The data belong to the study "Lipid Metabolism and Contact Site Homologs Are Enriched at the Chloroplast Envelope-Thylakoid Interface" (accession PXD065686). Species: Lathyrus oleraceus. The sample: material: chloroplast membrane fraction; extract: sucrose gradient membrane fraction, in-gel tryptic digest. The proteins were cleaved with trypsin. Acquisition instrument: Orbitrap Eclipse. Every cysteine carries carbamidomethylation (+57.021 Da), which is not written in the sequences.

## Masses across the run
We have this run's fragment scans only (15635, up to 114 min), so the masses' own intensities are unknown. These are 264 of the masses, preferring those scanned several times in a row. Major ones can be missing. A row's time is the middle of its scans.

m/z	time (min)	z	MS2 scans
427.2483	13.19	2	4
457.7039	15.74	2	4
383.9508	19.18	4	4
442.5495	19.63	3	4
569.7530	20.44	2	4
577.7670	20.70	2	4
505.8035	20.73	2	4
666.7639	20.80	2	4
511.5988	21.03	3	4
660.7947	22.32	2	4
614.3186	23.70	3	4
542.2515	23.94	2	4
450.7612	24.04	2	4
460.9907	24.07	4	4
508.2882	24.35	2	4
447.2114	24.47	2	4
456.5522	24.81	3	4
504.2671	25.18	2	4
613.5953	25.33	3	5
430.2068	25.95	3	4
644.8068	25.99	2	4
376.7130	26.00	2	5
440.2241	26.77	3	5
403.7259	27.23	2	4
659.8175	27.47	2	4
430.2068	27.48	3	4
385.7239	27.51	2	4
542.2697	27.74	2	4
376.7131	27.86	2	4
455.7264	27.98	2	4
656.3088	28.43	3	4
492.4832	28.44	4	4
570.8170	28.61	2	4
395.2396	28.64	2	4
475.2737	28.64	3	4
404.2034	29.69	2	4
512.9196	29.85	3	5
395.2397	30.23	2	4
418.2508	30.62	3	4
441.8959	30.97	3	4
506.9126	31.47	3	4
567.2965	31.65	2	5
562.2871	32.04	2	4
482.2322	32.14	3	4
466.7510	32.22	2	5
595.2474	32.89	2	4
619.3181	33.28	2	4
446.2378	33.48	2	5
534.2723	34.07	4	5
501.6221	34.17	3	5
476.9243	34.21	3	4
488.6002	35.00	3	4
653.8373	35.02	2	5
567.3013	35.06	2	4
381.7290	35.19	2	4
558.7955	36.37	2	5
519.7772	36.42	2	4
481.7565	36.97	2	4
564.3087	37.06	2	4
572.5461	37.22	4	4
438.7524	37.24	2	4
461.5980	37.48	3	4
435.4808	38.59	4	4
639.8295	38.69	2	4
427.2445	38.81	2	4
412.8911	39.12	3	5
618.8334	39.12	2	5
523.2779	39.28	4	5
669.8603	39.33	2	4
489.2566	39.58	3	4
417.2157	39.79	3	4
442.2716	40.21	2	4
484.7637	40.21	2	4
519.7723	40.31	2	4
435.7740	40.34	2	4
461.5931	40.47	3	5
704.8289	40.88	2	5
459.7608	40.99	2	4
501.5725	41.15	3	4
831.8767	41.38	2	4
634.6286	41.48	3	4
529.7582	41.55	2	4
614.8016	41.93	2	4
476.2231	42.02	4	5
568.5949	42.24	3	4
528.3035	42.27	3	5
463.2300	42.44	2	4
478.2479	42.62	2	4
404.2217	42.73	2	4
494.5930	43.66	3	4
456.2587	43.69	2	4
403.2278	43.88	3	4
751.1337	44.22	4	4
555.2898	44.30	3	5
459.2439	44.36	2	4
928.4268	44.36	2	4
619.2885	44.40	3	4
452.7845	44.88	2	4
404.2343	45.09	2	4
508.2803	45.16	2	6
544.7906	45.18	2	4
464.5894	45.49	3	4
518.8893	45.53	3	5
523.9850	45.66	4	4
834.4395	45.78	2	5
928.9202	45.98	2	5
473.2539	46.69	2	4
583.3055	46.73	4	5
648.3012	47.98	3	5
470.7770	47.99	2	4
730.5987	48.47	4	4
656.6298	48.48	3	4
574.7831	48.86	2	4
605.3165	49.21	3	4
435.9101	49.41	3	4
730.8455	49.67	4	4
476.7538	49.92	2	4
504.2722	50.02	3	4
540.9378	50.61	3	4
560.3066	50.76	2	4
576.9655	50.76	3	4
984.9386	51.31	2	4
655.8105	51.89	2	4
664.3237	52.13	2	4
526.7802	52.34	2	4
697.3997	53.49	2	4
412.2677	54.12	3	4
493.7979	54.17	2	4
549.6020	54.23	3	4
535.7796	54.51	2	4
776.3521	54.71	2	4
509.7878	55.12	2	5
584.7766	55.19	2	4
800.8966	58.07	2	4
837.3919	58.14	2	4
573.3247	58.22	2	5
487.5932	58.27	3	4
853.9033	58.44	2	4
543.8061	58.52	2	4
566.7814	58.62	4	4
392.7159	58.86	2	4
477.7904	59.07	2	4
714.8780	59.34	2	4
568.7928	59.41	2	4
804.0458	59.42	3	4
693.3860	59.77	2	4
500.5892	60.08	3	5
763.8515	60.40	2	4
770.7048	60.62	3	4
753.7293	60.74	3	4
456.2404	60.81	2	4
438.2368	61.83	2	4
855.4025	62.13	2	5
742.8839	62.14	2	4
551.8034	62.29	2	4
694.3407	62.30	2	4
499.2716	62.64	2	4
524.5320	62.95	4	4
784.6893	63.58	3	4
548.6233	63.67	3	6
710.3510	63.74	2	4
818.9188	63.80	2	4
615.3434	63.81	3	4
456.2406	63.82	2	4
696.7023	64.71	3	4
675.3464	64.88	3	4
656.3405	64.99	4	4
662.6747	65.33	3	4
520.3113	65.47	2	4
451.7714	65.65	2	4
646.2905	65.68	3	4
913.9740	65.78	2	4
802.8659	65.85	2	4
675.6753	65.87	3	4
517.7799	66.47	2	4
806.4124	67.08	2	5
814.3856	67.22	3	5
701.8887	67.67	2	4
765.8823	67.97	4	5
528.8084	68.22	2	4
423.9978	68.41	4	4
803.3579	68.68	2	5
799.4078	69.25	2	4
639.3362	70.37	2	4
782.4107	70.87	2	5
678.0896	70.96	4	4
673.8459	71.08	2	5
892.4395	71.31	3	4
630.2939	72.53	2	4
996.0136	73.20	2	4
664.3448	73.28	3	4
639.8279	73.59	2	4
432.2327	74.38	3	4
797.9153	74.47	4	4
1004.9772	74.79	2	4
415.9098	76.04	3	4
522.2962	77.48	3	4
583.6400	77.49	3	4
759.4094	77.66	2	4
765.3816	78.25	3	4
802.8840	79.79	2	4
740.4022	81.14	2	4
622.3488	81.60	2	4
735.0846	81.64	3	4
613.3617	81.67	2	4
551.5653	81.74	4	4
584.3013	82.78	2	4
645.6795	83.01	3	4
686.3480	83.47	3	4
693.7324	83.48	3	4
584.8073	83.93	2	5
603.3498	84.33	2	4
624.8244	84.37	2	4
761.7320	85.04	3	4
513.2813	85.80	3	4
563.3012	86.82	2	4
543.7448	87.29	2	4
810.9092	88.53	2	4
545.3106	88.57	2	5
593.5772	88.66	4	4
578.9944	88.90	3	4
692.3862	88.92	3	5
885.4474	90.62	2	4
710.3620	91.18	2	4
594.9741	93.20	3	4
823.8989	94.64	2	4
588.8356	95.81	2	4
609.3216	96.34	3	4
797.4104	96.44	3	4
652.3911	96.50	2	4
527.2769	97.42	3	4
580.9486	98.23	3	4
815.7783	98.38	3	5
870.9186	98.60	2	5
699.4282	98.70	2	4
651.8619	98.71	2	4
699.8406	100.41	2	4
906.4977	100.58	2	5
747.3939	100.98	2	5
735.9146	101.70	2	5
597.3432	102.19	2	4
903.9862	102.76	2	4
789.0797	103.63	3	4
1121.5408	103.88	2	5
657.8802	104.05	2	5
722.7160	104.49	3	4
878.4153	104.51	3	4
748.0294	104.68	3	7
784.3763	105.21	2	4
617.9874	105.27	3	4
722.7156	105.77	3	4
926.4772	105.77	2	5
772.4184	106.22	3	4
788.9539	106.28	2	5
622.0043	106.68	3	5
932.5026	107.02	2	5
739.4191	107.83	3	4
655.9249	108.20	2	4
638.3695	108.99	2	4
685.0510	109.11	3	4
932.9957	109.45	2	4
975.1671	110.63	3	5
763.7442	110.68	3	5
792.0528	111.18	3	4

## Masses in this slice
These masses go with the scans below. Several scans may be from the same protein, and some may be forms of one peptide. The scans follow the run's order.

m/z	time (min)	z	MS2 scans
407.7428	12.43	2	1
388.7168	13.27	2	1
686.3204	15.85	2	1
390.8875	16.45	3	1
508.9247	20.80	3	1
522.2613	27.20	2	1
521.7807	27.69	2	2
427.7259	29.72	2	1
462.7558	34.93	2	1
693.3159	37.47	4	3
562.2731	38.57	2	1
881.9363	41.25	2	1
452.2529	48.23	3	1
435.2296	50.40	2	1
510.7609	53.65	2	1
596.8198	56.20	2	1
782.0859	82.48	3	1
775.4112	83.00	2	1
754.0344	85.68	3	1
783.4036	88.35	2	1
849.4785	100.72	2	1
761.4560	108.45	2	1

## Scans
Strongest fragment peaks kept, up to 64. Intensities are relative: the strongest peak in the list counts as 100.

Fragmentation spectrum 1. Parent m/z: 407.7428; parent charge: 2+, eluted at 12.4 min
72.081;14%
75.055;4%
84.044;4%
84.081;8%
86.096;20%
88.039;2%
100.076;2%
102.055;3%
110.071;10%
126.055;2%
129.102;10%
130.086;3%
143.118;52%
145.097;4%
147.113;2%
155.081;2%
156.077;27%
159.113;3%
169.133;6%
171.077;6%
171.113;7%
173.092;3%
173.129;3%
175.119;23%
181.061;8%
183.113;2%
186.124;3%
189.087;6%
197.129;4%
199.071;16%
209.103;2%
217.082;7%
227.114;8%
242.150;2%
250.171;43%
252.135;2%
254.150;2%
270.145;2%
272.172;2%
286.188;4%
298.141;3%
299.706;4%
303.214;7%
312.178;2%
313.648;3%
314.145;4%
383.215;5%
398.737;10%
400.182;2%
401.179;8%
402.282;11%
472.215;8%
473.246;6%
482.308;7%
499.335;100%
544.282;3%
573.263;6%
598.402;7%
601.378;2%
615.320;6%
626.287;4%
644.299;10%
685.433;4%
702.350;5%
First choice: ESVPVKR, 99%
Peak assignments:
m/z 72.081: V immonium
m/z 84.044: E-H2O immonium
m/z 84.081: K-NH3 immonium
m/z 102.055: a(1)
m/z 169.133: int VP-CO
m/z 175.119: y(1)
m/z 189.087: a(2)
m/z 197.129: int VP
m/z 199.071: b(2)-H2O
m/z 217.082: b(2)
m/z 250.171: y(4)²⁺
m/z 286.188: y(2)-NH3
m/z 298.141: b(3)-H2O
m/z 299.706: y(5)²⁺
m/z 303.214: y(2)
m/z 398.737: p-H2O²⁺
m/z 402.282: y(3)
m/z 482.308: y(4)-NH3
m/z 499.335: y(4)
m/z 598.402: y(5)
m/z 685.433: y(6)
Probable co-eluting peptide: LSAAPNSR (2+), giving y(4) 473.246, y(5) 544.282, y(6) 615.320, y(7) 702.350

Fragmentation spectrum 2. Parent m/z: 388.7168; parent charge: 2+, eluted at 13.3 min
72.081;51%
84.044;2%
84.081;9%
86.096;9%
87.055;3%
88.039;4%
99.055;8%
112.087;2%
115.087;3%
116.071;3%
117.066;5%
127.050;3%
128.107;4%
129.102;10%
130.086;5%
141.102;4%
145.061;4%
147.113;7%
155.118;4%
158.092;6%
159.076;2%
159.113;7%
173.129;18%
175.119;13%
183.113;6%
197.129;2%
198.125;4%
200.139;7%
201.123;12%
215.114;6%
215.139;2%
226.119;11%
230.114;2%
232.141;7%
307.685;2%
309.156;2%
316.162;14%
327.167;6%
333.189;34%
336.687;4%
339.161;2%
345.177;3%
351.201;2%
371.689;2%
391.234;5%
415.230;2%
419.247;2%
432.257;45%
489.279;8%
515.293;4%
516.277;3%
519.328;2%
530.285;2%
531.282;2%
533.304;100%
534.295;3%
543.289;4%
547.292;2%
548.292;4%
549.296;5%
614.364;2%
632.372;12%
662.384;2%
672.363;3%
First choice: GSVTVTGR, 99%
Peak assignments:
m/z 72.081: V immonium
m/z 112.087: R-NH3 immonium
m/z 117.066: a(2)
m/z 127.050: b(2)-H2O
m/z 145.061: b(2)
m/z 158.092: y(1)-NH3
m/z 159.076: int TG
m/z 173.129: int VT-CO
m/z 175.119: y(1)
m/z 183.113: int VT-H2O
m/z 201.123: int VT
m/z 215.114: y(2)-NH3
m/z 226.119: b(3)-H2O
m/z 232.141: y(2)
m/z 307.685: y(6)-H2O²⁺
m/z 316.162: y(3)-NH3
m/z 327.167: b(4)-H2O
m/z 333.189: y(3)
m/z 345.177: b(4)
m/z 351.201: y(7)-H2O²⁺
m/z 415.230: y(4)-NH3
m/z 432.257: y(4)
m/z 515.293: y(5)-H2O
m/z 516.277: y(5)-NH3
m/z 533.304: y(5)
m/z 614.364: y(6)-H2O
m/z 632.372: y(6)

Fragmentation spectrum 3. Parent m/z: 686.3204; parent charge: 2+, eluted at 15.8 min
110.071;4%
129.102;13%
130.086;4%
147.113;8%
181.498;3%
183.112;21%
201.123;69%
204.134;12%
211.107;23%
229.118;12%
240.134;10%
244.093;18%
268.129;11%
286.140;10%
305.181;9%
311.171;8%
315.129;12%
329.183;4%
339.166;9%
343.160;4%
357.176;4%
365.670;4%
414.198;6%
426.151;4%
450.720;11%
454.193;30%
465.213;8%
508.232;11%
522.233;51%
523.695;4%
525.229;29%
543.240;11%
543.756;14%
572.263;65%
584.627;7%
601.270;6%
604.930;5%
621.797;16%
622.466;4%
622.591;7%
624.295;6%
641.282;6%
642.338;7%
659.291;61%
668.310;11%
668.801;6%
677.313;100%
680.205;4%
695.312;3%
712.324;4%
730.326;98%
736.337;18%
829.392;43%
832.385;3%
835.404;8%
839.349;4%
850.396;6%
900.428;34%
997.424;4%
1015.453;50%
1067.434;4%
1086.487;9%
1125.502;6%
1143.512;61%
First choice: EVGADAVAHGCTGK, 99%
Peak assignments:
m/z 110.071: H immonium
m/z 129.102: y(1)-H2O
m/z 130.086: y(1)-NH3
m/z 147.113: y(1)
m/z 201.123: a(2)
m/z 204.134: y(2)
m/z 211.107: b(2)-H2O
m/z 229.118: b(2)
m/z 244.093: int GAD
m/z 268.129: b(3)-H2O
m/z 286.140: b(3)
m/z 305.181: y(3)
m/z 315.129: int GADA
m/z 329.183: a(4)
m/z 339.166: b(4)-H2O
m/z 343.160: int VGAD
m/z 357.176: b(4)
m/z 365.670: y(7)²⁺
m/z 426.151: int AHGC
m/z 450.720: y(9)²⁺
m/z 454.193: b(5)-H2O
m/z 465.213: y(4)
m/z 508.232: y(10)²⁺
m/z 522.233: y(5)
m/z 525.229: b(6)-H2O
m/z 543.240: b(6)
m/z 543.756: y(11)²⁺
m/z 572.263: y(12)²⁺
m/z 621.797: y(13)²⁺
m/z 624.295: b(7)-H2O
m/z 641.282: y(6)-H2O
m/z 659.291: y(6)
m/z 677.313: p-H2O²⁺
m/z 712.324: y(7)-H2O
m/z 730.326: y(7)
m/z 829.392: y(8)
m/z 832.385: b(9)-H2O
m/z 850.396: b(9)
m/z 900.428: y(9)
m/z 1015.453: y(10)
m/z 1086.487: y(11)
m/z 1125.502: y(12)-H2O
m/z 1143.512: y(12)

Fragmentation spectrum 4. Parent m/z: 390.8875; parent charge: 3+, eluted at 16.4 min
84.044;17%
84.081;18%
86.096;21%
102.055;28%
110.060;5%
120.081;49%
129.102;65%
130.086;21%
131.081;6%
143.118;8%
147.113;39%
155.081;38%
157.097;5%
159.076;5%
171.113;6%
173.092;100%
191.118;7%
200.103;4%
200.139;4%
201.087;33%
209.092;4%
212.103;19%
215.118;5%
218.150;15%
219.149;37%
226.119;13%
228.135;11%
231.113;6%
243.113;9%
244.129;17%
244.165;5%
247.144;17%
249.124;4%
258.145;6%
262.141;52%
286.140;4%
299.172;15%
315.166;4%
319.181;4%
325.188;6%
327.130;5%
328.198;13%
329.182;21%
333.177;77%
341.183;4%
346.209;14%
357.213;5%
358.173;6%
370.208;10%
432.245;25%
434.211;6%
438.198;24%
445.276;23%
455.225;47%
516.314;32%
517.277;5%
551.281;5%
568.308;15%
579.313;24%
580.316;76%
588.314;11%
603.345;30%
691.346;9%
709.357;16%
First choice: KDPNISAVQAK, 99%
Peak assignments:
m/z 84.044: Q-NH3 immonium
m/z 84.081: K-NH3 immonium
m/z 86.096: L/I immonium
m/z 129.102: y(1)-H2O
m/z 130.086: y(1)-NH3
m/z 147.113: y(1)
m/z 200.139: y(2)-H2O
m/z 218.150: y(2)
m/z 226.119: b(2)-H2O
m/z 244.129: b(2)
m/z 258.145: int SAV
m/z 299.172: int AVQ
m/z 315.166: int NIS
m/z 325.188: int PNI
m/z 327.130: int DPN
m/z 328.198: y(3)-H2O
m/z 329.182: y(3)-NH3
m/z 341.183: b(3)
m/z 346.209: y(3)
m/z 370.208: int AVQA
m/z 438.198: b(4)-NH3
m/z 445.276: y(4)
m/z 455.225: b(4)
m/z 516.314: y(5)
m/z 551.281: b(5)-NH3
m/z 568.308: b(5)
m/z 603.345: y(6)
m/z 709.357: b(7)-NH3

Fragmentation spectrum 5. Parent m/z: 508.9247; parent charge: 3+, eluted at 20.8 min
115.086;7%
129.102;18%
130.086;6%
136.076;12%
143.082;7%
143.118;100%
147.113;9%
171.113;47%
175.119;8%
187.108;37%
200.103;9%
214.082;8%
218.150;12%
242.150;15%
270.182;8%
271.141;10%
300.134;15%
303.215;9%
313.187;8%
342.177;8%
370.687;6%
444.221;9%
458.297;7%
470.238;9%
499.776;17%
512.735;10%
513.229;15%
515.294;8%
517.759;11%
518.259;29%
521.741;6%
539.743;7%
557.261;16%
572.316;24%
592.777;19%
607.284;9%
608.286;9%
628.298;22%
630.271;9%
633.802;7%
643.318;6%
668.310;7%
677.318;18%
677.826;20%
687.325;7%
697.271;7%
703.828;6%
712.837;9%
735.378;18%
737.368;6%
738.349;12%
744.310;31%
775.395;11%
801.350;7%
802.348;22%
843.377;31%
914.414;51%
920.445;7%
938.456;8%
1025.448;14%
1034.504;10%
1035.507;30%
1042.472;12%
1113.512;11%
First choice: AVVAAAQAVNCHDAK, 99%
Peak assignments:
m/z 115.086: int AA-CO
m/z 129.102: y(1)-H2O
m/z 130.086: y(1)-NH3
m/z 143.082: int AA
m/z 143.118: a(2)
m/z 147.113: y(1)
m/z 171.113: b(2)
m/z 200.103: int AQ
m/z 218.150: y(2)
m/z 242.150: int VAA
m/z 270.182: b(3)
m/z 271.141: int AAQ
m/z 313.187: int VAAA
m/z 342.177: int AAAQ
m/z 470.238: y(4)
m/z 512.735: y(9)-H2O²⁺
m/z 513.229: y(9)-NH3²⁺
m/z 521.741: y(9)²⁺
m/z 557.261: y(10)²⁺
m/z 592.777: y(11)²⁺
m/z 628.298: y(12)²⁺
m/z 630.271: y(5)
m/z 677.826: y(13)²⁺
m/z 744.310: y(6)
m/z 843.377: y(7)
m/z 914.414: y(8)
m/z 1025.448: y(9)-NH3
m/z 1042.472: y(9)
m/z 1113.512: y(10)

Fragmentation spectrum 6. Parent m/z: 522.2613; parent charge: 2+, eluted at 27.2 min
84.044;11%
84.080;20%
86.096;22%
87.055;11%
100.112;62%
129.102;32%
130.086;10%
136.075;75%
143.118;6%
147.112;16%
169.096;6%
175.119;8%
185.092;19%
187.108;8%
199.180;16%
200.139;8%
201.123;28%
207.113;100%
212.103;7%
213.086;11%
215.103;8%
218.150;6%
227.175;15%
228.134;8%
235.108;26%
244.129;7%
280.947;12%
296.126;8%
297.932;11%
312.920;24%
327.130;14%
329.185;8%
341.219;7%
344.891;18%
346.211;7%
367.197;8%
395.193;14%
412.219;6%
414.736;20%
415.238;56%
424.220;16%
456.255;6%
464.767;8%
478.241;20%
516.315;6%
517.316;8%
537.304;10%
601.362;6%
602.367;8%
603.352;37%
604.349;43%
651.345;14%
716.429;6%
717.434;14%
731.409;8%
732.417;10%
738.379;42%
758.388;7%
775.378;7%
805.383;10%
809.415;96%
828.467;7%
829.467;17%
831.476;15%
First choice: AYASNLGGYK, 99%
Peak assignments:
m/z 84.080: K-NH3 immonium
m/z 86.096: L/I immonium
m/z 87.055: N immonium
m/z 129.102: y(1)-H2O
m/z 130.086: y(1)-NH3
m/z 136.075: Y immonium
m/z 147.112: y(1)
m/z 207.113: a(2)
m/z 228.134: int LGG
m/z 235.108: b(2)
m/z 367.197: y(3)
m/z 424.220: y(4)
m/z 537.304: y(5)
m/z 651.345: y(6)
m/z 738.379: y(7)
m/z 809.415: y(8)
Probable co-eluting peptide: DPNISAVQAK (2+), giving b(2) 213.086, y(2) 218.150, b(3) 327.130, y(3) 346.211, y(5) 516.315, y(7) 716.429

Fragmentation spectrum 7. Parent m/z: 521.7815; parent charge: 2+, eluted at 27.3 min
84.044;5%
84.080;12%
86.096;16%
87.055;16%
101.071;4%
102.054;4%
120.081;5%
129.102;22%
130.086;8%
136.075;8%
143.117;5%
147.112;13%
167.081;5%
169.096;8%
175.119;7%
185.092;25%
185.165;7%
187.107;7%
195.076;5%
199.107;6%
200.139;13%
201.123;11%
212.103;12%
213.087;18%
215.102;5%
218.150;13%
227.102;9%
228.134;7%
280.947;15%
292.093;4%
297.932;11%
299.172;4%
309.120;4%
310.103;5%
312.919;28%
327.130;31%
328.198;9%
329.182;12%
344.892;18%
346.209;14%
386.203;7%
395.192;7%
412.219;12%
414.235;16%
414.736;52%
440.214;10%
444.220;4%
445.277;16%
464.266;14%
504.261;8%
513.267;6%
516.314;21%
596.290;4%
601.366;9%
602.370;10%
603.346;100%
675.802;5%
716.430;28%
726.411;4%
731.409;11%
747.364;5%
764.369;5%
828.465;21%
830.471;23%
Compared with scan 4, this peptide measures about 128.09 Da lighter. The peaks in common include scan 4's y(1), y(2), y(3), y(4), y(5) and y(6). Moved by the same mass: that scan's b(3) to 213.087 (b(2) here), b(4) to 327.130 (b(3) here), b(5) to 440.214 (b(4) here).
First choice: DPNISAVQAK, 99%
Peak assignments:
m/z 84.044: Q-NH3 immonium
m/z 84.080: K-NH3 immonium
m/z 86.096: L/I immonium
m/z 87.055: N immonium
m/z 101.071: Q immonium
m/z 129.102: y(1)-H2O
m/z 130.086: y(1)-NH3
m/z 147.112: y(1)
m/z 185.092: a(2)
m/z 195.076: b(2)-H2O
m/z 200.139: y(2)-H2O
m/z 201.123: y(2)-NH3
m/z 212.103: int PN
m/z 213.087: b(2)
m/z 218.150: y(2)
m/z 228.134: int NI
m/z 299.172: int AVQ
m/z 309.120: b(3)-H2O
m/z 310.103: b(3)-NH3
m/z 327.130: b(3)
m/z 328.198: y(3)-H2O
m/z 329.182: y(3)-NH3
m/z 346.209: y(3)
m/z 386.203: int NISA
m/z 412.219: a(4)
m/z 440.214: b(4)
m/z 445.277: y(4)
m/z 464.266: y(9)²⁺
m/z 513.267: p-NH3²⁺
m/z 516.314: y(5)
m/z 603.346: y(6)
m/z 716.430: y(7)
m/z 830.471: y(8)

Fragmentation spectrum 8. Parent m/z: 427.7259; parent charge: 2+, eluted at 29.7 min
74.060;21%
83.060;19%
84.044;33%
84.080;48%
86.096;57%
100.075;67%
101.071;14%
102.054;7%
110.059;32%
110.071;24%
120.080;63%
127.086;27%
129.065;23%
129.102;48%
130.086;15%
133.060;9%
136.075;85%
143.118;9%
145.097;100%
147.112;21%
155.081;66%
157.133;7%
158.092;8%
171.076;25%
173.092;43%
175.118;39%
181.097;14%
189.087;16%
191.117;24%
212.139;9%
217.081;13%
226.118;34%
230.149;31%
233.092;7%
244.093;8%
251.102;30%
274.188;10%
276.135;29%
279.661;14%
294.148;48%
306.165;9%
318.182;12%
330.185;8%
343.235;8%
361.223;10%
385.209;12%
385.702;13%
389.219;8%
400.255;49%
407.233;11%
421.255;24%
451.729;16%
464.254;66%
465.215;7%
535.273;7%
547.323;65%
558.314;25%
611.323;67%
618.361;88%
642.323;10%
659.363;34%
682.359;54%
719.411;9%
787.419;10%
First choice: ATAFGLM(+15.99)K, 99%
Peak assignments:
m/z 74.060: T immonium
m/z 84.080: K-NH3 immonium
m/z 86.096: L/I immonium
m/z 120.080: F immonium
m/z 129.102: y(1)-H2O
m/z 130.086: y(1)-NH3
m/z 145.097: a(2)
m/z 147.112: y(1)
m/z 155.081: b(2)-H2O
m/z 173.092: b(2)
m/z 226.118: b(3)-H2O
m/z 230.149: y(2)-CH4SO
m/z 276.135: y(2)-H2O
m/z 294.148: y(2)
m/z 306.165: y(5)²⁺
m/z 318.182: int FGL
m/z 343.235: y(3)-CH4SO
m/z 389.219: y(3)-H2O
m/z 400.255: y(4)-CH4SO
m/z 407.233: y(3)
m/z 464.254: y(4)
m/z 465.215: int FGLM(+15.99)
m/z 547.323: y(5)-CH4SO
m/z 611.323: y(5)
m/z 618.361: y(6)-CH4SO
m/z 682.359: y(6)
m/z 719.411: y(7)-CH4SO

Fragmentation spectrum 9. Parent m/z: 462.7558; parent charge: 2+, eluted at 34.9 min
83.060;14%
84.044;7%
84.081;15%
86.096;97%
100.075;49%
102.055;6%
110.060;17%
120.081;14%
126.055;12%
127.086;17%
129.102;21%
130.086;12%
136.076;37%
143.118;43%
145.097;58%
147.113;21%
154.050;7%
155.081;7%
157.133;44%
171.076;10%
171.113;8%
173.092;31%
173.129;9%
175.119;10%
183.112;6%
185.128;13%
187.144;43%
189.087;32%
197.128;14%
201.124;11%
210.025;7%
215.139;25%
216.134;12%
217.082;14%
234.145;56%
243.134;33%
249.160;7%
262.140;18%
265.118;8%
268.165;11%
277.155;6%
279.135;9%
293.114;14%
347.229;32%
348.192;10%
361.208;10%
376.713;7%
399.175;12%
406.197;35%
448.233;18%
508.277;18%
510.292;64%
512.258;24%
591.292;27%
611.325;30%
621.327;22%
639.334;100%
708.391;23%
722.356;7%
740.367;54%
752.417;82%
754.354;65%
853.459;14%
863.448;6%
First choice: ATIEYLSK, 99%
Peak assignments:
m/z 84.044: E-H2O immonium
m/z 84.081: K-NH3 immonium
m/z 86.096: L/I immonium
m/z 102.055: E immonium
m/z 129.102: y(1)-H2O
m/z 130.086: y(1)-NH3
m/z 136.076: Y immonium
m/z 145.097: a(2)
m/z 147.113: y(1)
m/z 155.081: b(2)-H2O
m/z 173.092: b(2)
m/z 173.129: int LS-CO
m/z 183.112: int LS-H2O
m/z 187.144: int TI-CO
m/z 197.128: int TI-H2O
m/z 201.124: int LS
m/z 215.139: int TI
m/z 216.134: y(2)-H2O
m/z 234.145: y(2)
m/z 243.134: int IE
m/z 249.160: int YL-CO
m/z 265.118: int EY-CO
m/z 268.165: b(3)-H2O
m/z 277.155: int YL
m/z 293.114: int EY
m/z 347.229: y(3)
m/z 376.713: y(6)²⁺
m/z 406.197: int IEY
m/z 510.292: y(4)
m/z 621.327: y(5)-H2O
m/z 639.334: y(5)
m/z 752.417: y(6)
m/z 853.459: y(7)

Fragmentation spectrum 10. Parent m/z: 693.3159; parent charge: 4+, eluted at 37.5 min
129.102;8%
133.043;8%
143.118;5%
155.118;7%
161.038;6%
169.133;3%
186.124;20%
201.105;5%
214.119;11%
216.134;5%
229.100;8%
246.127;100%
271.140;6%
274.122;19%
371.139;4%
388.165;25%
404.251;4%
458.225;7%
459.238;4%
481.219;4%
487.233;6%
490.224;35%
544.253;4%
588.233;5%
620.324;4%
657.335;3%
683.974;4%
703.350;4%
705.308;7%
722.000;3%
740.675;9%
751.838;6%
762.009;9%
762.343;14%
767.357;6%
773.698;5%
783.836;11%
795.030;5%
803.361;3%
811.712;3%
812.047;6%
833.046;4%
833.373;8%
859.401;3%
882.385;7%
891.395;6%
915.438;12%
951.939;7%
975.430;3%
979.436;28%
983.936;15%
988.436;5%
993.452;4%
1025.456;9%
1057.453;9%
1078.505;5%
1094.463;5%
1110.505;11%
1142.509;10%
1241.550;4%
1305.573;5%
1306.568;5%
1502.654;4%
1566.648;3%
First choice: no reliable match

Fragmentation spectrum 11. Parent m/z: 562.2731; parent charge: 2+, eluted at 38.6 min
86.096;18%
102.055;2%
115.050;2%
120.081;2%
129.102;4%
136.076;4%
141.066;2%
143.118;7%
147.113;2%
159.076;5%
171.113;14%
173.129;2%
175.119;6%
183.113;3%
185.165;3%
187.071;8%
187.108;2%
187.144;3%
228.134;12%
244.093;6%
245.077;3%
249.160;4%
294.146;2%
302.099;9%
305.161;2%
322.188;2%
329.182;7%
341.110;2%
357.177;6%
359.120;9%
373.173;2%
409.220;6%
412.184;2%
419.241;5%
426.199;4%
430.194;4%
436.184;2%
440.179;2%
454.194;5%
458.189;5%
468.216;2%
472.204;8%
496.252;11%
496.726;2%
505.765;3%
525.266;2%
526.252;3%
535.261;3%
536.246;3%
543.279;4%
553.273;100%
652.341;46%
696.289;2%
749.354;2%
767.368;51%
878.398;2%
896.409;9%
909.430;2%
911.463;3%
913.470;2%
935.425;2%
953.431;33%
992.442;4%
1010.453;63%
First choice: LGGEDVGSSFR, 99%
Peak assignments:
m/z 86.096: L/I immonium
m/z 102.055: E immonium
m/z 115.050: int GG
m/z 120.081: F immonium
m/z 143.118: a(2)
m/z 159.076: int GE-CO
m/z 171.113: b(2)
m/z 175.119: y(1)
m/z 187.071: int GE
m/z 228.134: b(3)
m/z 244.093: int GGE
m/z 245.077: int ED
m/z 302.099: int GED
m/z 305.161: y(2)-NH3
m/z 322.188: y(2)
m/z 329.182: a(4)
m/z 357.177: b(4)
m/z 359.120: int GGED
m/z 409.220: y(3)
m/z 454.194: b(5)-H2O
m/z 468.216: y(9)-H2O²⁺
m/z 472.204: b(5)
m/z 496.252: y(4)
m/z 496.726: y(10)-H2O²⁺
m/z 535.261: y(5)-H2O
m/z 536.246: y(5)-NH3
m/z 553.273: y(5)
m/z 652.341: y(6)
m/z 749.354: y(7)-H2O
m/z 767.368: y(7)
m/z 878.398: y(8)-H2O
m/z 896.409: y(8)
m/z 935.425: y(9)-H2O
m/z 953.431: y(9)
m/z 992.442: y(10)-H2O
m/z 1010.453: y(10)

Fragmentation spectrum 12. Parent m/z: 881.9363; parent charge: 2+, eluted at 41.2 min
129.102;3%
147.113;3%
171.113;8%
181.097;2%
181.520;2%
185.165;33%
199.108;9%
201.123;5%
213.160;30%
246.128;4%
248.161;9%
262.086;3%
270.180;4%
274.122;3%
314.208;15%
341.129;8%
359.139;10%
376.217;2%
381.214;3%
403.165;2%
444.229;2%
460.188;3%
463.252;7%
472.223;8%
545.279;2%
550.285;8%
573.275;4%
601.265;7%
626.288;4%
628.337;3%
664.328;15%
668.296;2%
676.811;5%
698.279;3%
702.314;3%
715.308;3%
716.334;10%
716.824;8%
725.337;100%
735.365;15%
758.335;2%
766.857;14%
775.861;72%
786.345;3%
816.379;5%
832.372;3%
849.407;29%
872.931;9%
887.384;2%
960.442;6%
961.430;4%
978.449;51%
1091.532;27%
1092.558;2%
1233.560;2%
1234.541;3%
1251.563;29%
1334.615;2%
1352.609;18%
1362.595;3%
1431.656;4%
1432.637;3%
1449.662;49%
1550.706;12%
First choice: IVTPTCIENANSSQTK, 99%
Peak assignments:
m/z 129.102: y(1)-H2O
m/z 147.113: y(1)
m/z 171.113: int TP-CO
m/z 181.097: int TP-H2O
m/z 185.165: a(2)
m/z 199.108: int TP
m/z 201.123: int VT
m/z 213.160: b(2)
m/z 246.128: int CI-CO
m/z 248.161: y(2)
m/z 262.086: int TC
m/z 274.122: int CI
m/z 314.208: b(3)
m/z 341.129: int PTC-H2O
m/z 359.139: int PTC
m/z 376.217: y(3)
m/z 403.165: int CIE
m/z 460.188: int TPTC
m/z 463.252: y(4)
m/z 472.223: int PTCI
m/z 550.285: y(5)
m/z 601.265: int PTCIE
m/z 626.288: y(11)²⁺
m/z 664.328: y(6)
m/z 668.296: y(12)-NH3²⁺
m/z 676.811: y(12)²⁺
m/z 715.308: int PTCIEN
m/z 716.334: y(13)-H2O²⁺
m/z 716.824: y(13)-NH3²⁺
m/z 725.337: y(13)²⁺
m/z 735.365: y(7)
m/z 766.857: y(14)-H2O²⁺
m/z 775.861: y(14)²⁺
m/z 832.372: y(8)-NH3
m/z 849.407: y(8)
m/z 872.931: p-H2O²⁺
m/z 960.442: y(9)-H2O
m/z 961.430: y(9)-NH3
m/z 978.449: y(9)
m/z 1091.532: y(10)
m/z 1233.560: y(11)-H2O
m/z 1234.541: y(11)-NH3
m/z 1251.563: y(11)
m/z 1334.615: y(12)-H2O
m/z 1352.609: y(12)
m/z 1431.656: y(13)-H2O
m/z 1432.637: y(13)-NH3
m/z 1449.662: y(13)
m/z 1550.706: y(14)

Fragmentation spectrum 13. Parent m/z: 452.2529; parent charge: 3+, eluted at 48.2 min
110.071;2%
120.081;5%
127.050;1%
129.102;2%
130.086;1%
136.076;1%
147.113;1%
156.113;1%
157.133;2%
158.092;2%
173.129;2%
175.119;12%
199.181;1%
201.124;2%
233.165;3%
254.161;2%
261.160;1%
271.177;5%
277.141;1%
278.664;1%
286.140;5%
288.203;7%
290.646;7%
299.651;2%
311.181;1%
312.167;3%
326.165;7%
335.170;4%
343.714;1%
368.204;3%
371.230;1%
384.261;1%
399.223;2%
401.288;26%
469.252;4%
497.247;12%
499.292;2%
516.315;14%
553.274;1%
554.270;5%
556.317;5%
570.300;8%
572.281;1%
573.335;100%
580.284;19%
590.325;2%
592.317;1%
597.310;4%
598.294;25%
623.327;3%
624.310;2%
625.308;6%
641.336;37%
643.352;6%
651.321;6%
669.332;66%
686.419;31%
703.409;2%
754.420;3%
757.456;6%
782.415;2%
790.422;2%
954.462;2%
First choice: RPGGETAIGDIIR, 99%
Peak assignments:
m/z 158.092: y(1)-NH3
m/z 175.119: y(1)
m/z 254.161: b(2)
m/z 271.177: y(2)-NH3
m/z 286.140: int IGD
m/z 288.203: y(2)
m/z 290.646: b(6)-H2O²⁺
m/z 299.651: b(6)²⁺
m/z 311.181: b(3)
m/z 326.165: b(7)-H2O²⁺
m/z 335.170: b(7)²⁺
m/z 343.714: y(6)²⁺
m/z 368.204: b(4)
m/z 384.261: y(3)-NH3
m/z 399.223: int IGDI
m/z 401.288: y(3)
m/z 469.252: a(5)
m/z 497.247: b(5)
m/z 499.292: y(4)-NH3
m/z 516.315: y(4)
m/z 570.300: a(6)
m/z 573.335: y(5)
m/z 580.284: b(6)-H2O
m/z 598.294: b(6)
m/z 641.336: a(7)
m/z 651.321: b(7)-H2O
m/z 669.332: b(7)
m/z 686.419: y(6)
m/z 754.420: a(8)
m/z 757.456: y(7)
m/z 782.415: b(8)
m/z 954.462: b(10)

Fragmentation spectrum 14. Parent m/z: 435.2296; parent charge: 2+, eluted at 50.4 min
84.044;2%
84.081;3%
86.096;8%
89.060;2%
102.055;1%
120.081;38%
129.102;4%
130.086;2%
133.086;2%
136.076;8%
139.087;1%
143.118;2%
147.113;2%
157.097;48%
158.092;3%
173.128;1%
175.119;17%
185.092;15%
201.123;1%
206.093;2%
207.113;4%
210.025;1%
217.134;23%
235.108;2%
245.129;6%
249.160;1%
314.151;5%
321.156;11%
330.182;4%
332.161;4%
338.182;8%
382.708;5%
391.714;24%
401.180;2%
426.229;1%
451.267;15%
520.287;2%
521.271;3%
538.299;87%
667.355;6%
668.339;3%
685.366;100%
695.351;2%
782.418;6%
First choice: SPFSLYR, 99%
Peak assignments:
m/z 86.096: L/I immonium
m/z 120.081: F immonium
m/z 136.076: Y immonium
m/z 157.097: a(2)
m/z 158.092: y(1)-NH3
m/z 173.128: int SL-CO
m/z 175.119: y(1)
m/z 185.092: b(2)
m/z 201.123: int SL
m/z 207.113: int FS-CO
m/z 217.134: int PF-CO
m/z 235.108: int FS
m/z 245.129: int PF
m/z 314.151: b(3)-H2O
m/z 321.156: y(2)-NH3
m/z 332.161: b(3)
m/z 338.182: y(2)
m/z 382.708: y(6)-H2O²⁺
m/z 391.714: y(6)²⁺
m/z 401.180: b(4)-H2O
m/z 426.229: p-H2O²⁺
m/z 451.267: y(3)
m/z 520.287: y(4)-H2O
m/z 521.271: y(4)-NH3
m/z 538.299: y(4)
m/z 667.355: y(5)-H2O
m/z 668.339: y(5)-NH3
m/z 685.366: y(5)
m/z 782.418: y(6)

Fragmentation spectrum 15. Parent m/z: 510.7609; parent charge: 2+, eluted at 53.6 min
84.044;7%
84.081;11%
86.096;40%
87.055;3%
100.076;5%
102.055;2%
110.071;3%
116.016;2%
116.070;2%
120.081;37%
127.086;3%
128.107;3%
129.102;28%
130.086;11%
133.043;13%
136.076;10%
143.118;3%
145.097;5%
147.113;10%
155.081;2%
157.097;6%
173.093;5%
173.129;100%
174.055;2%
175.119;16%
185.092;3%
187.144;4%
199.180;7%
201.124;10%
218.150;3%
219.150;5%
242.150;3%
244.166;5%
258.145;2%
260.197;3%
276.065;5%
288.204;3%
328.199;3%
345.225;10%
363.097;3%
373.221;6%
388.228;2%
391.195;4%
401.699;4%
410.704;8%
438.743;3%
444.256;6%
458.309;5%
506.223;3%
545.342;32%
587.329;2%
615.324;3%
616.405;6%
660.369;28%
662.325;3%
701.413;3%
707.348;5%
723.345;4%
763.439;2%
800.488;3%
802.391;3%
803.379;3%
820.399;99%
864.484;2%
First choice: SICDSLGIR, 99%
Peak assignments:
m/z 86.096: L/I immonium
m/z 133.043: C(cam) immonium
m/z 173.129: a(2)
m/z 175.119: y(1)
m/z 201.124: b(2)
m/z 258.145: int SLG
m/z 276.065: int CD
m/z 288.204: y(2)
m/z 328.199: y(3)-NH3
m/z 345.225: y(3)
m/z 363.097: int CDS
m/z 401.699: y(7)-H2O²⁺
m/z 410.704: y(7)²⁺
m/z 458.309: y(4)
m/z 545.342: y(5)
m/z 660.369: y(6)
m/z 802.391: y(7)-H2O
m/z 803.379: y(7)-NH3
m/z 820.399: y(7)

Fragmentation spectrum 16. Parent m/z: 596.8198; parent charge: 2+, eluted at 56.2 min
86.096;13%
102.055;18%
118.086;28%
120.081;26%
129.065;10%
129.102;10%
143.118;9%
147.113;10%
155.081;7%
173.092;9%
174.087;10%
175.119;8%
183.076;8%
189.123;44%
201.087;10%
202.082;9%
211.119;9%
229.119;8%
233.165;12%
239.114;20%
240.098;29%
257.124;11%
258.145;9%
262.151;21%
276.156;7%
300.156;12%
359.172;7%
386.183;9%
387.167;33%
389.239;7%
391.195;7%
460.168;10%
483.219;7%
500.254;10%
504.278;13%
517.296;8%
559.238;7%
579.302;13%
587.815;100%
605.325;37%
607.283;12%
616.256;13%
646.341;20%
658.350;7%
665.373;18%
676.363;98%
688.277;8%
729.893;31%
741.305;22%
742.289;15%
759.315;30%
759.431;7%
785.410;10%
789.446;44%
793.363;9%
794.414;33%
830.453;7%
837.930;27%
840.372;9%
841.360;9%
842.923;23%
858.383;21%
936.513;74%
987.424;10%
First choice: QQFIATLESR, 99%
Peak assignments:
m/z 86.096: L/I immonium
m/z 102.055: E immonium
m/z 120.081: F immonium
m/z 155.081: int AT-H2O
m/z 173.092: int AT
m/z 175.119: y(1)
m/z 239.114: b(2)-H2O
m/z 240.098: b(2)-NH3
m/z 257.124: b(2)
m/z 262.151: y(2)
m/z 386.183: b(3)-H2O
m/z 387.167: b(3)-NH3
m/z 391.195: y(3)
m/z 500.254: b(4)-NH3
m/z 504.278: y(4)
m/z 587.815: p-H2O²⁺
m/z 605.325: y(5)
m/z 658.350: y(6)-H2O
m/z 676.363: y(6)
m/z 789.446: y(7)
m/z 936.513: y(8)
Probable co-eluting peptide: NSEELRETAIEQLEK (3+), giving y(1) 147.113, b(2) 202.082, y(2) 276.156, y(3) 389.239, b(4) 460.168, y(4) 517.296, y(5) 646.341

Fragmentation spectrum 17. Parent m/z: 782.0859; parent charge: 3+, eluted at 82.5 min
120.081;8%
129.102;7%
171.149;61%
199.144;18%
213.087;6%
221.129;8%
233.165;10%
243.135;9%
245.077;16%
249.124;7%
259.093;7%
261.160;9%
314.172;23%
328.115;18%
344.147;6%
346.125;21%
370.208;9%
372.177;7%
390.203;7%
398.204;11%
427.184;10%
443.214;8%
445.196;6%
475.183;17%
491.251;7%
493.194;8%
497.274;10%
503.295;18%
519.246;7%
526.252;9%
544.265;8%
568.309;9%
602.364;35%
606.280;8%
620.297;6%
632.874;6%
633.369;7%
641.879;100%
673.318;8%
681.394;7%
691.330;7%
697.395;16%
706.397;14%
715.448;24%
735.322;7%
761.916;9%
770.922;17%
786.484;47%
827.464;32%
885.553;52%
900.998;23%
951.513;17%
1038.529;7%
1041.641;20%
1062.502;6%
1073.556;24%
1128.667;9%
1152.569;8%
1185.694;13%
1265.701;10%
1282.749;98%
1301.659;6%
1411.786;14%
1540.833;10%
First choice: VVDETFLEEPGSGVVAIVNNKK, 99%
Peak assignments:
m/z 120.081: F immonium
m/z 129.102: y(1)-H2O
m/z 171.149: a(2)
m/z 199.144: b(2)
m/z 221.129: int TF-CO
m/z 233.165: int FL-CO
m/z 243.135: int LE
m/z 245.077: int DE
m/z 249.124: int TF
m/z 259.093: int EE
m/z 261.160: int FL
m/z 314.172: b(3)
m/z 328.115: int DET-H2O
m/z 344.147: int VDE
m/z 346.125: int DET
m/z 372.177: int LEE
m/z 390.203: int FLE
m/z 398.204: int PGSGV
m/z 443.214: b(4)
m/z 445.196: int VDET
m/z 491.251: int ETFL
m/z 493.194: int DETF
m/z 497.274: int PGSGVV
m/z 503.295: y(4)
m/z 519.246: int FLEE
m/z 526.252: b(5)-H2O
m/z 544.265: b(5)
m/z 602.364: y(5)
m/z 632.874: y(13)-H2O²⁺
m/z 633.369: y(13)-NH3²⁺
m/z 641.879: y(13)²⁺
m/z 673.318: b(6)-H2O
m/z 691.330: b(6)
m/z 697.395: y(14)-H2O²⁺
m/z 706.397: y(14)²⁺
m/z 715.448: y(6)
m/z 761.916: y(15)-H2O²⁺
m/z 770.922: y(15)²⁺
m/z 786.484: y(7)
m/z 827.464: y(16)²⁺
m/z 885.553: y(8)
m/z 900.998: y(17)²⁺
m/z 951.513: y(18)²⁺
m/z 1041.641: y(10)
m/z 1062.502: b(9)
m/z 1073.556: y(20)²⁺
m/z 1128.667: y(11)
m/z 1185.694: y(12)
m/z 1282.749: y(13)
m/z 1411.786: y(14)
m/z 1540.833: y(15)

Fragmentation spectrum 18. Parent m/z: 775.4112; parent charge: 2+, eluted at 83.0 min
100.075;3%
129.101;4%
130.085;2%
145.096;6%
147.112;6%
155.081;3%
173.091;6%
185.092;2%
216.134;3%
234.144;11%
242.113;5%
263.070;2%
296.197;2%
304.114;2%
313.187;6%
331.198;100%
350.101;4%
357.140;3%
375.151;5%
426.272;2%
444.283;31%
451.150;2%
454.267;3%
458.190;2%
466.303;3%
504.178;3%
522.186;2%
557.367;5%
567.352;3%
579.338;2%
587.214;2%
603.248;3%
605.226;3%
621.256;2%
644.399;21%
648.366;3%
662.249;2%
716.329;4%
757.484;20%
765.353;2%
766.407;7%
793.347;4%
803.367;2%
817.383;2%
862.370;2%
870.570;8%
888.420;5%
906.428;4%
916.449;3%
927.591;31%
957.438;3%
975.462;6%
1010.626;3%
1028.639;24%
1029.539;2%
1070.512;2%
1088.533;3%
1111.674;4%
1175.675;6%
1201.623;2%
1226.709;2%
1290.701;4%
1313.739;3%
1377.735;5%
First choice: ATSDM(+15.99)TGLLSILPSK, 99%
Peak assignments:
m/z 129.101: y(1)-H2O
m/z 130.085: y(1)-NH3
m/z 145.096: a(2)
m/z 147.112: y(1)
m/z 155.081: b(2)-H2O
m/z 173.091: b(2)
m/z 185.092: int PS
m/z 216.134: y(2)-H2O
m/z 234.144: y(2)
m/z 242.113: b(3)-H2O
m/z 263.070: int DM(+15.99)
m/z 304.114: int TSD
m/z 313.187: y(3)-H2O
m/z 331.198: y(3)
m/z 350.101: int SDM(+15.99)
m/z 357.140: b(4)-H2O
m/z 375.151: b(4)
m/z 426.272: y(4)-H2O
m/z 444.283: y(4)
m/z 451.150: int TSDM(+15.99)
m/z 458.190: b(5)-CH4SO
m/z 504.178: b(5)-H2O
m/z 522.186: b(5)
m/z 557.367: y(5)
m/z 579.338: y(11)-H2O²⁺
m/z 605.226: b(6)-H2O
m/z 644.399: y(6)
m/z 662.249: b(7)-H2O
m/z 757.484: y(7)
m/z 766.407: p-H2O²⁺
m/z 793.347: b(8)
m/z 870.570: y(8)
m/z 888.420: b(9)-H2O
m/z 906.428: b(9)
m/z 927.591: y(9)
m/z 1010.626: y(10)-H2O
m/z 1028.639: y(10)
m/z 1088.533: b(11)-H2O
m/z 1111.674: y(11)-CH4SO
m/z 1175.675: y(11)
m/z 1201.623: b(12)-H2O
m/z 1226.709: y(12)-CH4SO
m/z 1290.701: y(12)
m/z 1313.739: y(13)-CH4SO
m/z 1377.735: y(13)

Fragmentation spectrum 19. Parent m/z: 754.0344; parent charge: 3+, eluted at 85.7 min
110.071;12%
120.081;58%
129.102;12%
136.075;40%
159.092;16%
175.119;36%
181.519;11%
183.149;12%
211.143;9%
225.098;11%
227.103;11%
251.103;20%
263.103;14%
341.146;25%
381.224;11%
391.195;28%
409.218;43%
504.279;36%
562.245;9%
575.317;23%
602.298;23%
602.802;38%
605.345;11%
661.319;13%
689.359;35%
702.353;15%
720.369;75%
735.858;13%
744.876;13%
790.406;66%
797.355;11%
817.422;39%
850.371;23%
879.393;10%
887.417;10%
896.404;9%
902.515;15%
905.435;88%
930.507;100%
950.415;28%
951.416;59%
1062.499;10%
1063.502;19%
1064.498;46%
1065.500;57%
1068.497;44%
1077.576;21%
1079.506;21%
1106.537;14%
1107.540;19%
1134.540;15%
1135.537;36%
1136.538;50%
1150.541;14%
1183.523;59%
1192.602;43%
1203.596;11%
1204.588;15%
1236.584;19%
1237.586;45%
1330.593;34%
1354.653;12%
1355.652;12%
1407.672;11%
First choice: SALHPVDPLFDYDTNALTDR, 99%
Peak assignments:
m/z 110.071: H immonium
m/z 120.081: F immonium
m/z 136.075: Y immonium
m/z 175.119: y(1)
m/z 183.149: int PL-CO
m/z 211.143: int PL
m/z 263.103: int FD
m/z 381.224: a(4)
m/z 391.195: y(3)
m/z 409.218: b(4)
m/z 504.279: y(4)
m/z 575.317: y(5)
m/z 605.345: b(6)
m/z 689.359: y(6)
m/z 702.353: b(7)-H2O
m/z 720.369: b(7)
m/z 735.858: b(13)²⁺
m/z 790.406: y(7)
m/z 817.422: b(8)
m/z 887.417: y(8)-H2O
m/z 902.515: a(9)
m/z 905.435: y(8)
m/z 930.507: b(9)
m/z 1068.497: y(9)
m/z 1077.576: b(10)
m/z 1183.523: y(10)
m/z 1192.602: b(11)
m/z 1330.593: y(11)

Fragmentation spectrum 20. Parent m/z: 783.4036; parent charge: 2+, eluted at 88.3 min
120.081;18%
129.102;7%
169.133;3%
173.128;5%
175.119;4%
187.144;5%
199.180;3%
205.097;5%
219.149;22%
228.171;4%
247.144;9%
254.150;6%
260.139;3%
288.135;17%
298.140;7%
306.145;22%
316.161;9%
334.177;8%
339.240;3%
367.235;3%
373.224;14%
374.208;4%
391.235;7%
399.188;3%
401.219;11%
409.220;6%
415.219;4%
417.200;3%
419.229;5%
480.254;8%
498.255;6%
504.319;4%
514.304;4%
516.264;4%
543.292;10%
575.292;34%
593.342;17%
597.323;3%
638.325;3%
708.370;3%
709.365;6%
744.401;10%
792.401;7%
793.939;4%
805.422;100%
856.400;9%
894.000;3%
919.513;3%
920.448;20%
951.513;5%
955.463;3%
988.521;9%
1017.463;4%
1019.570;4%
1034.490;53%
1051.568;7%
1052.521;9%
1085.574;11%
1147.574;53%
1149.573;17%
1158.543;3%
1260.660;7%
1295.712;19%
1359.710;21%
First choice: FGTILNDPDLASFR, 99%
Peak assignments:
m/z 120.081: F immonium
m/z 175.119: y(1)
m/z 205.097: b(2)
m/z 288.135: b(3)-H2O
m/z 306.145: b(3)
m/z 391.235: a(4)
m/z 401.219: b(4)-H2O
m/z 409.220: y(3)
m/z 419.229: b(4)
m/z 480.254: y(4)
m/z 514.304: b(5)-H2O
m/z 593.342: y(5)
m/z 708.370: y(6)
m/z 805.422: y(7)
m/z 920.448: y(8)
m/z 1017.463: y(9)-NH3
m/z 1034.490: y(9)
m/z 1147.574: y(10)
m/z 1260.660: y(11)
Probable co-eluting peptide: VFSIDTVVKPLPPVM(+15.99)AYNVSR (3+), giving b(2) 247.144, b(3) 334.177, y(5) 638.325, y(6) 709.365, y(7) 856.400, y(8) 955.463, y(9) 1052.521, y(10) 1149.573, y(12) 1359.710

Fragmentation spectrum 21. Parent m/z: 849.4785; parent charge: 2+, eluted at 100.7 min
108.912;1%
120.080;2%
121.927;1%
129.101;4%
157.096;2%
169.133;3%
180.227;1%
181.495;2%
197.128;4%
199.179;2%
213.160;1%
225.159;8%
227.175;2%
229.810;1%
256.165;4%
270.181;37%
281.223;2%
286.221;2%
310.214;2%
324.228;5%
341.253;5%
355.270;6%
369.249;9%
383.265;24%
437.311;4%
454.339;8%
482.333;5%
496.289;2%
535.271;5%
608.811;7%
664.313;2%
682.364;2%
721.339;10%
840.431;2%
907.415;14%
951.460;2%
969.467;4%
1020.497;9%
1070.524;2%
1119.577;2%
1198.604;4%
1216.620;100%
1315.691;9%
First choice: GVLLVPVIWGEGTETK, 99%
Peak assignments:
m/z 129.101: a(2)
m/z 157.096: b(2)
m/z 169.133: int VP-CO
m/z 197.128: int VP
m/z 199.179: int LL-CO
m/z 213.160: int VL
m/z 227.175: int LL
m/z 270.181: b(3)
m/z 310.214: int LVP
m/z 355.270: a(4)
m/z 383.265: b(4)
m/z 454.339: a(5)
m/z 482.333: b(5)
m/z 496.289: int PVIW
m/z 535.271: y(5)
m/z 608.811: y(11)²⁺
m/z 664.313: y(6)
m/z 721.339: y(7)
m/z 907.415: y(8)
m/z 1020.497: y(9)
m/z 1198.604: y(11)-H2O
m/z 1216.620: y(11)
m/z 1315.691: y(12)

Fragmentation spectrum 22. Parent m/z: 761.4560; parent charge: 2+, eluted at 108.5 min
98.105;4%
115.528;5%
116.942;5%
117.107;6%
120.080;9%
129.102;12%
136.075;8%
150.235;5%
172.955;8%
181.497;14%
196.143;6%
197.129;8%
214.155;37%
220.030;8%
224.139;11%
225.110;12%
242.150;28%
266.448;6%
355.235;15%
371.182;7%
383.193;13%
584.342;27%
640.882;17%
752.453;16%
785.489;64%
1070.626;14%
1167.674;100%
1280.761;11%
First choice: QILPGLDPLLSSLR, 90%
Peak assignments:
m/z 214.155: a(2)
m/z 224.139: b(2)-H2O
m/z 242.150: b(2)
m/z 355.235: b(3)
m/z 383.193: int PGLD
m/z 584.342: y(11)²⁺
m/z 640.882: y(12)²⁺
m/z 752.453: p-H2O²⁺
m/z 785.489: y(7)
m/z 1070.626: y(10)
m/z 1167.674: y(11)
m/z 1280.761: y(12)

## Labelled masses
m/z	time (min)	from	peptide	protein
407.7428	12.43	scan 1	ESVPVKR	ArsA/GET3 Anion-transporting ATPase-like domain-containing protein (A0A9D4WDL9)
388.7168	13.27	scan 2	GSVTVTGR	argininosuccinate synthase (A0A9D4XBQ5)
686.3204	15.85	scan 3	EVGADAVAHGCTGK	argininosuccinate synthase (A0A9D4XBQ5)
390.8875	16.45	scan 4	KDPNISAVQAK	Uncharacterized protein (A0A9D4ZWU9)
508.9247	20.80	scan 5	AVVAAAQAVNCHDAK	Polyamine N-acetyltransferase 1 (A0A9D4VMG0)
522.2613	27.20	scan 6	AYASNLGGYK	Glucose-1-phosphate adenylyltransferase (A0A9D5AFT4)
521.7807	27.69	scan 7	DPNISAVQAK	Uncharacterized protein (A0A9D4ZWU9)
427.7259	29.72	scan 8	ATAFGLM(+15.99)K	Glucose-1-phosphate adenylyltransferase (A0A9D5AFT4)
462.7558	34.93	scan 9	ATIEYLSK	Preprotein translocase subunit scy2 (A0A9D5AWC1)
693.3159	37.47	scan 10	unknown	-
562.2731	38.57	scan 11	LGGEDVGSSFR	Protein LOW PSII ACCUMULATION 1 (A0A9D5B016)
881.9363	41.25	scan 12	IVTPTCIENANSSQTK	Polyamine N-acetyltransferase 1 (A0A9D4VMG0)
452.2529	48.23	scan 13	RPGGETAIGDIIR	Polyamine N-acetyltransferase 1 (A0A9D4VMG0)
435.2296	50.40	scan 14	SPFSLYR	argininosuccinate synthase (A0A9D4XBQ5)
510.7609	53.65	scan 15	SICDSLGIR	Pyridoxine 4-dehydrogenase (A0A9D4WPL1)
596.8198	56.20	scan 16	QQFIATLESR	Uncharacterized protein (A0A9D4VEK6)
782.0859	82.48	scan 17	VVDETFLEEPGSGVVAIVNNKK	Polyamine N-acetyltransferase 1 (A0A9D4VMG0)
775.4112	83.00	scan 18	ATSDM(+15.99)TGLLSILPSK	Polyamine N-acetyltransferase 1 (A0A9D4VMG0)
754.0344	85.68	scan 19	SALHPVDPLFDYDTNALTDR	Mitochondrial Rho GTPase (A0A9D4W4X0)
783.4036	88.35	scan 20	FGTILNDPDLASFR	Protein LOW PSII ACCUMULATION 1 (A0A9D5B016)
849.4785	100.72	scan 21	GVLLVPVIWGEGTETK	Protein LOW PSII ACCUMULATION 1 (A0A9D5B016)
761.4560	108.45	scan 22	QILPGLDPLLSSLR	Pyridoxine 4-dehydrogenase (A0A9D4WPL1)

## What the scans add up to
- Scans 2, 3 and 14: 3 peptides of argininosuccinate synthase (KIW84_042023, A0A9D4XBQ5). These scans cover residues 186-199, 425-432 and 434-440 of its 478 residues.
- Scans 4 and 7: 2 peptides of Uncharacterized protein (KIW84_073092, A0A9D4ZWU9). These scans cover residues 106-116 of its 184 residues.
- Scans 5, 12, 13, 17 and 18: 5 peptides of Polyamine N-acetyltransferase 1 (KIW84_072501, A0A9D4VMG0). These scans cover residues 357-371, 458-470, 600-615 and 642-678 of its 941 residues.
- Scans 6 and 8: 2 peptides of Glucose-1-phosphate adenylyltransferase (KIW84_053106, A0A9D5AFT4). These scans cover residues 153-162 and 243-250 of its 516 residues.
- Scans 11, 20 and 21: 3 peptides of Protein LOW PSII ACCUMULATION 1 (KIW84_030999, A0A9D5B016). These scans cover residues 140-153, 167-177 and 322-337 of its 447 residues.
- Scans 15 and 22: 2 peptides of Pyridoxine 4-dehydrogenase (KIW84_052299, A0A9D4WPL1). These scans cover residues 234-242 and 274-287 of its 360 residues.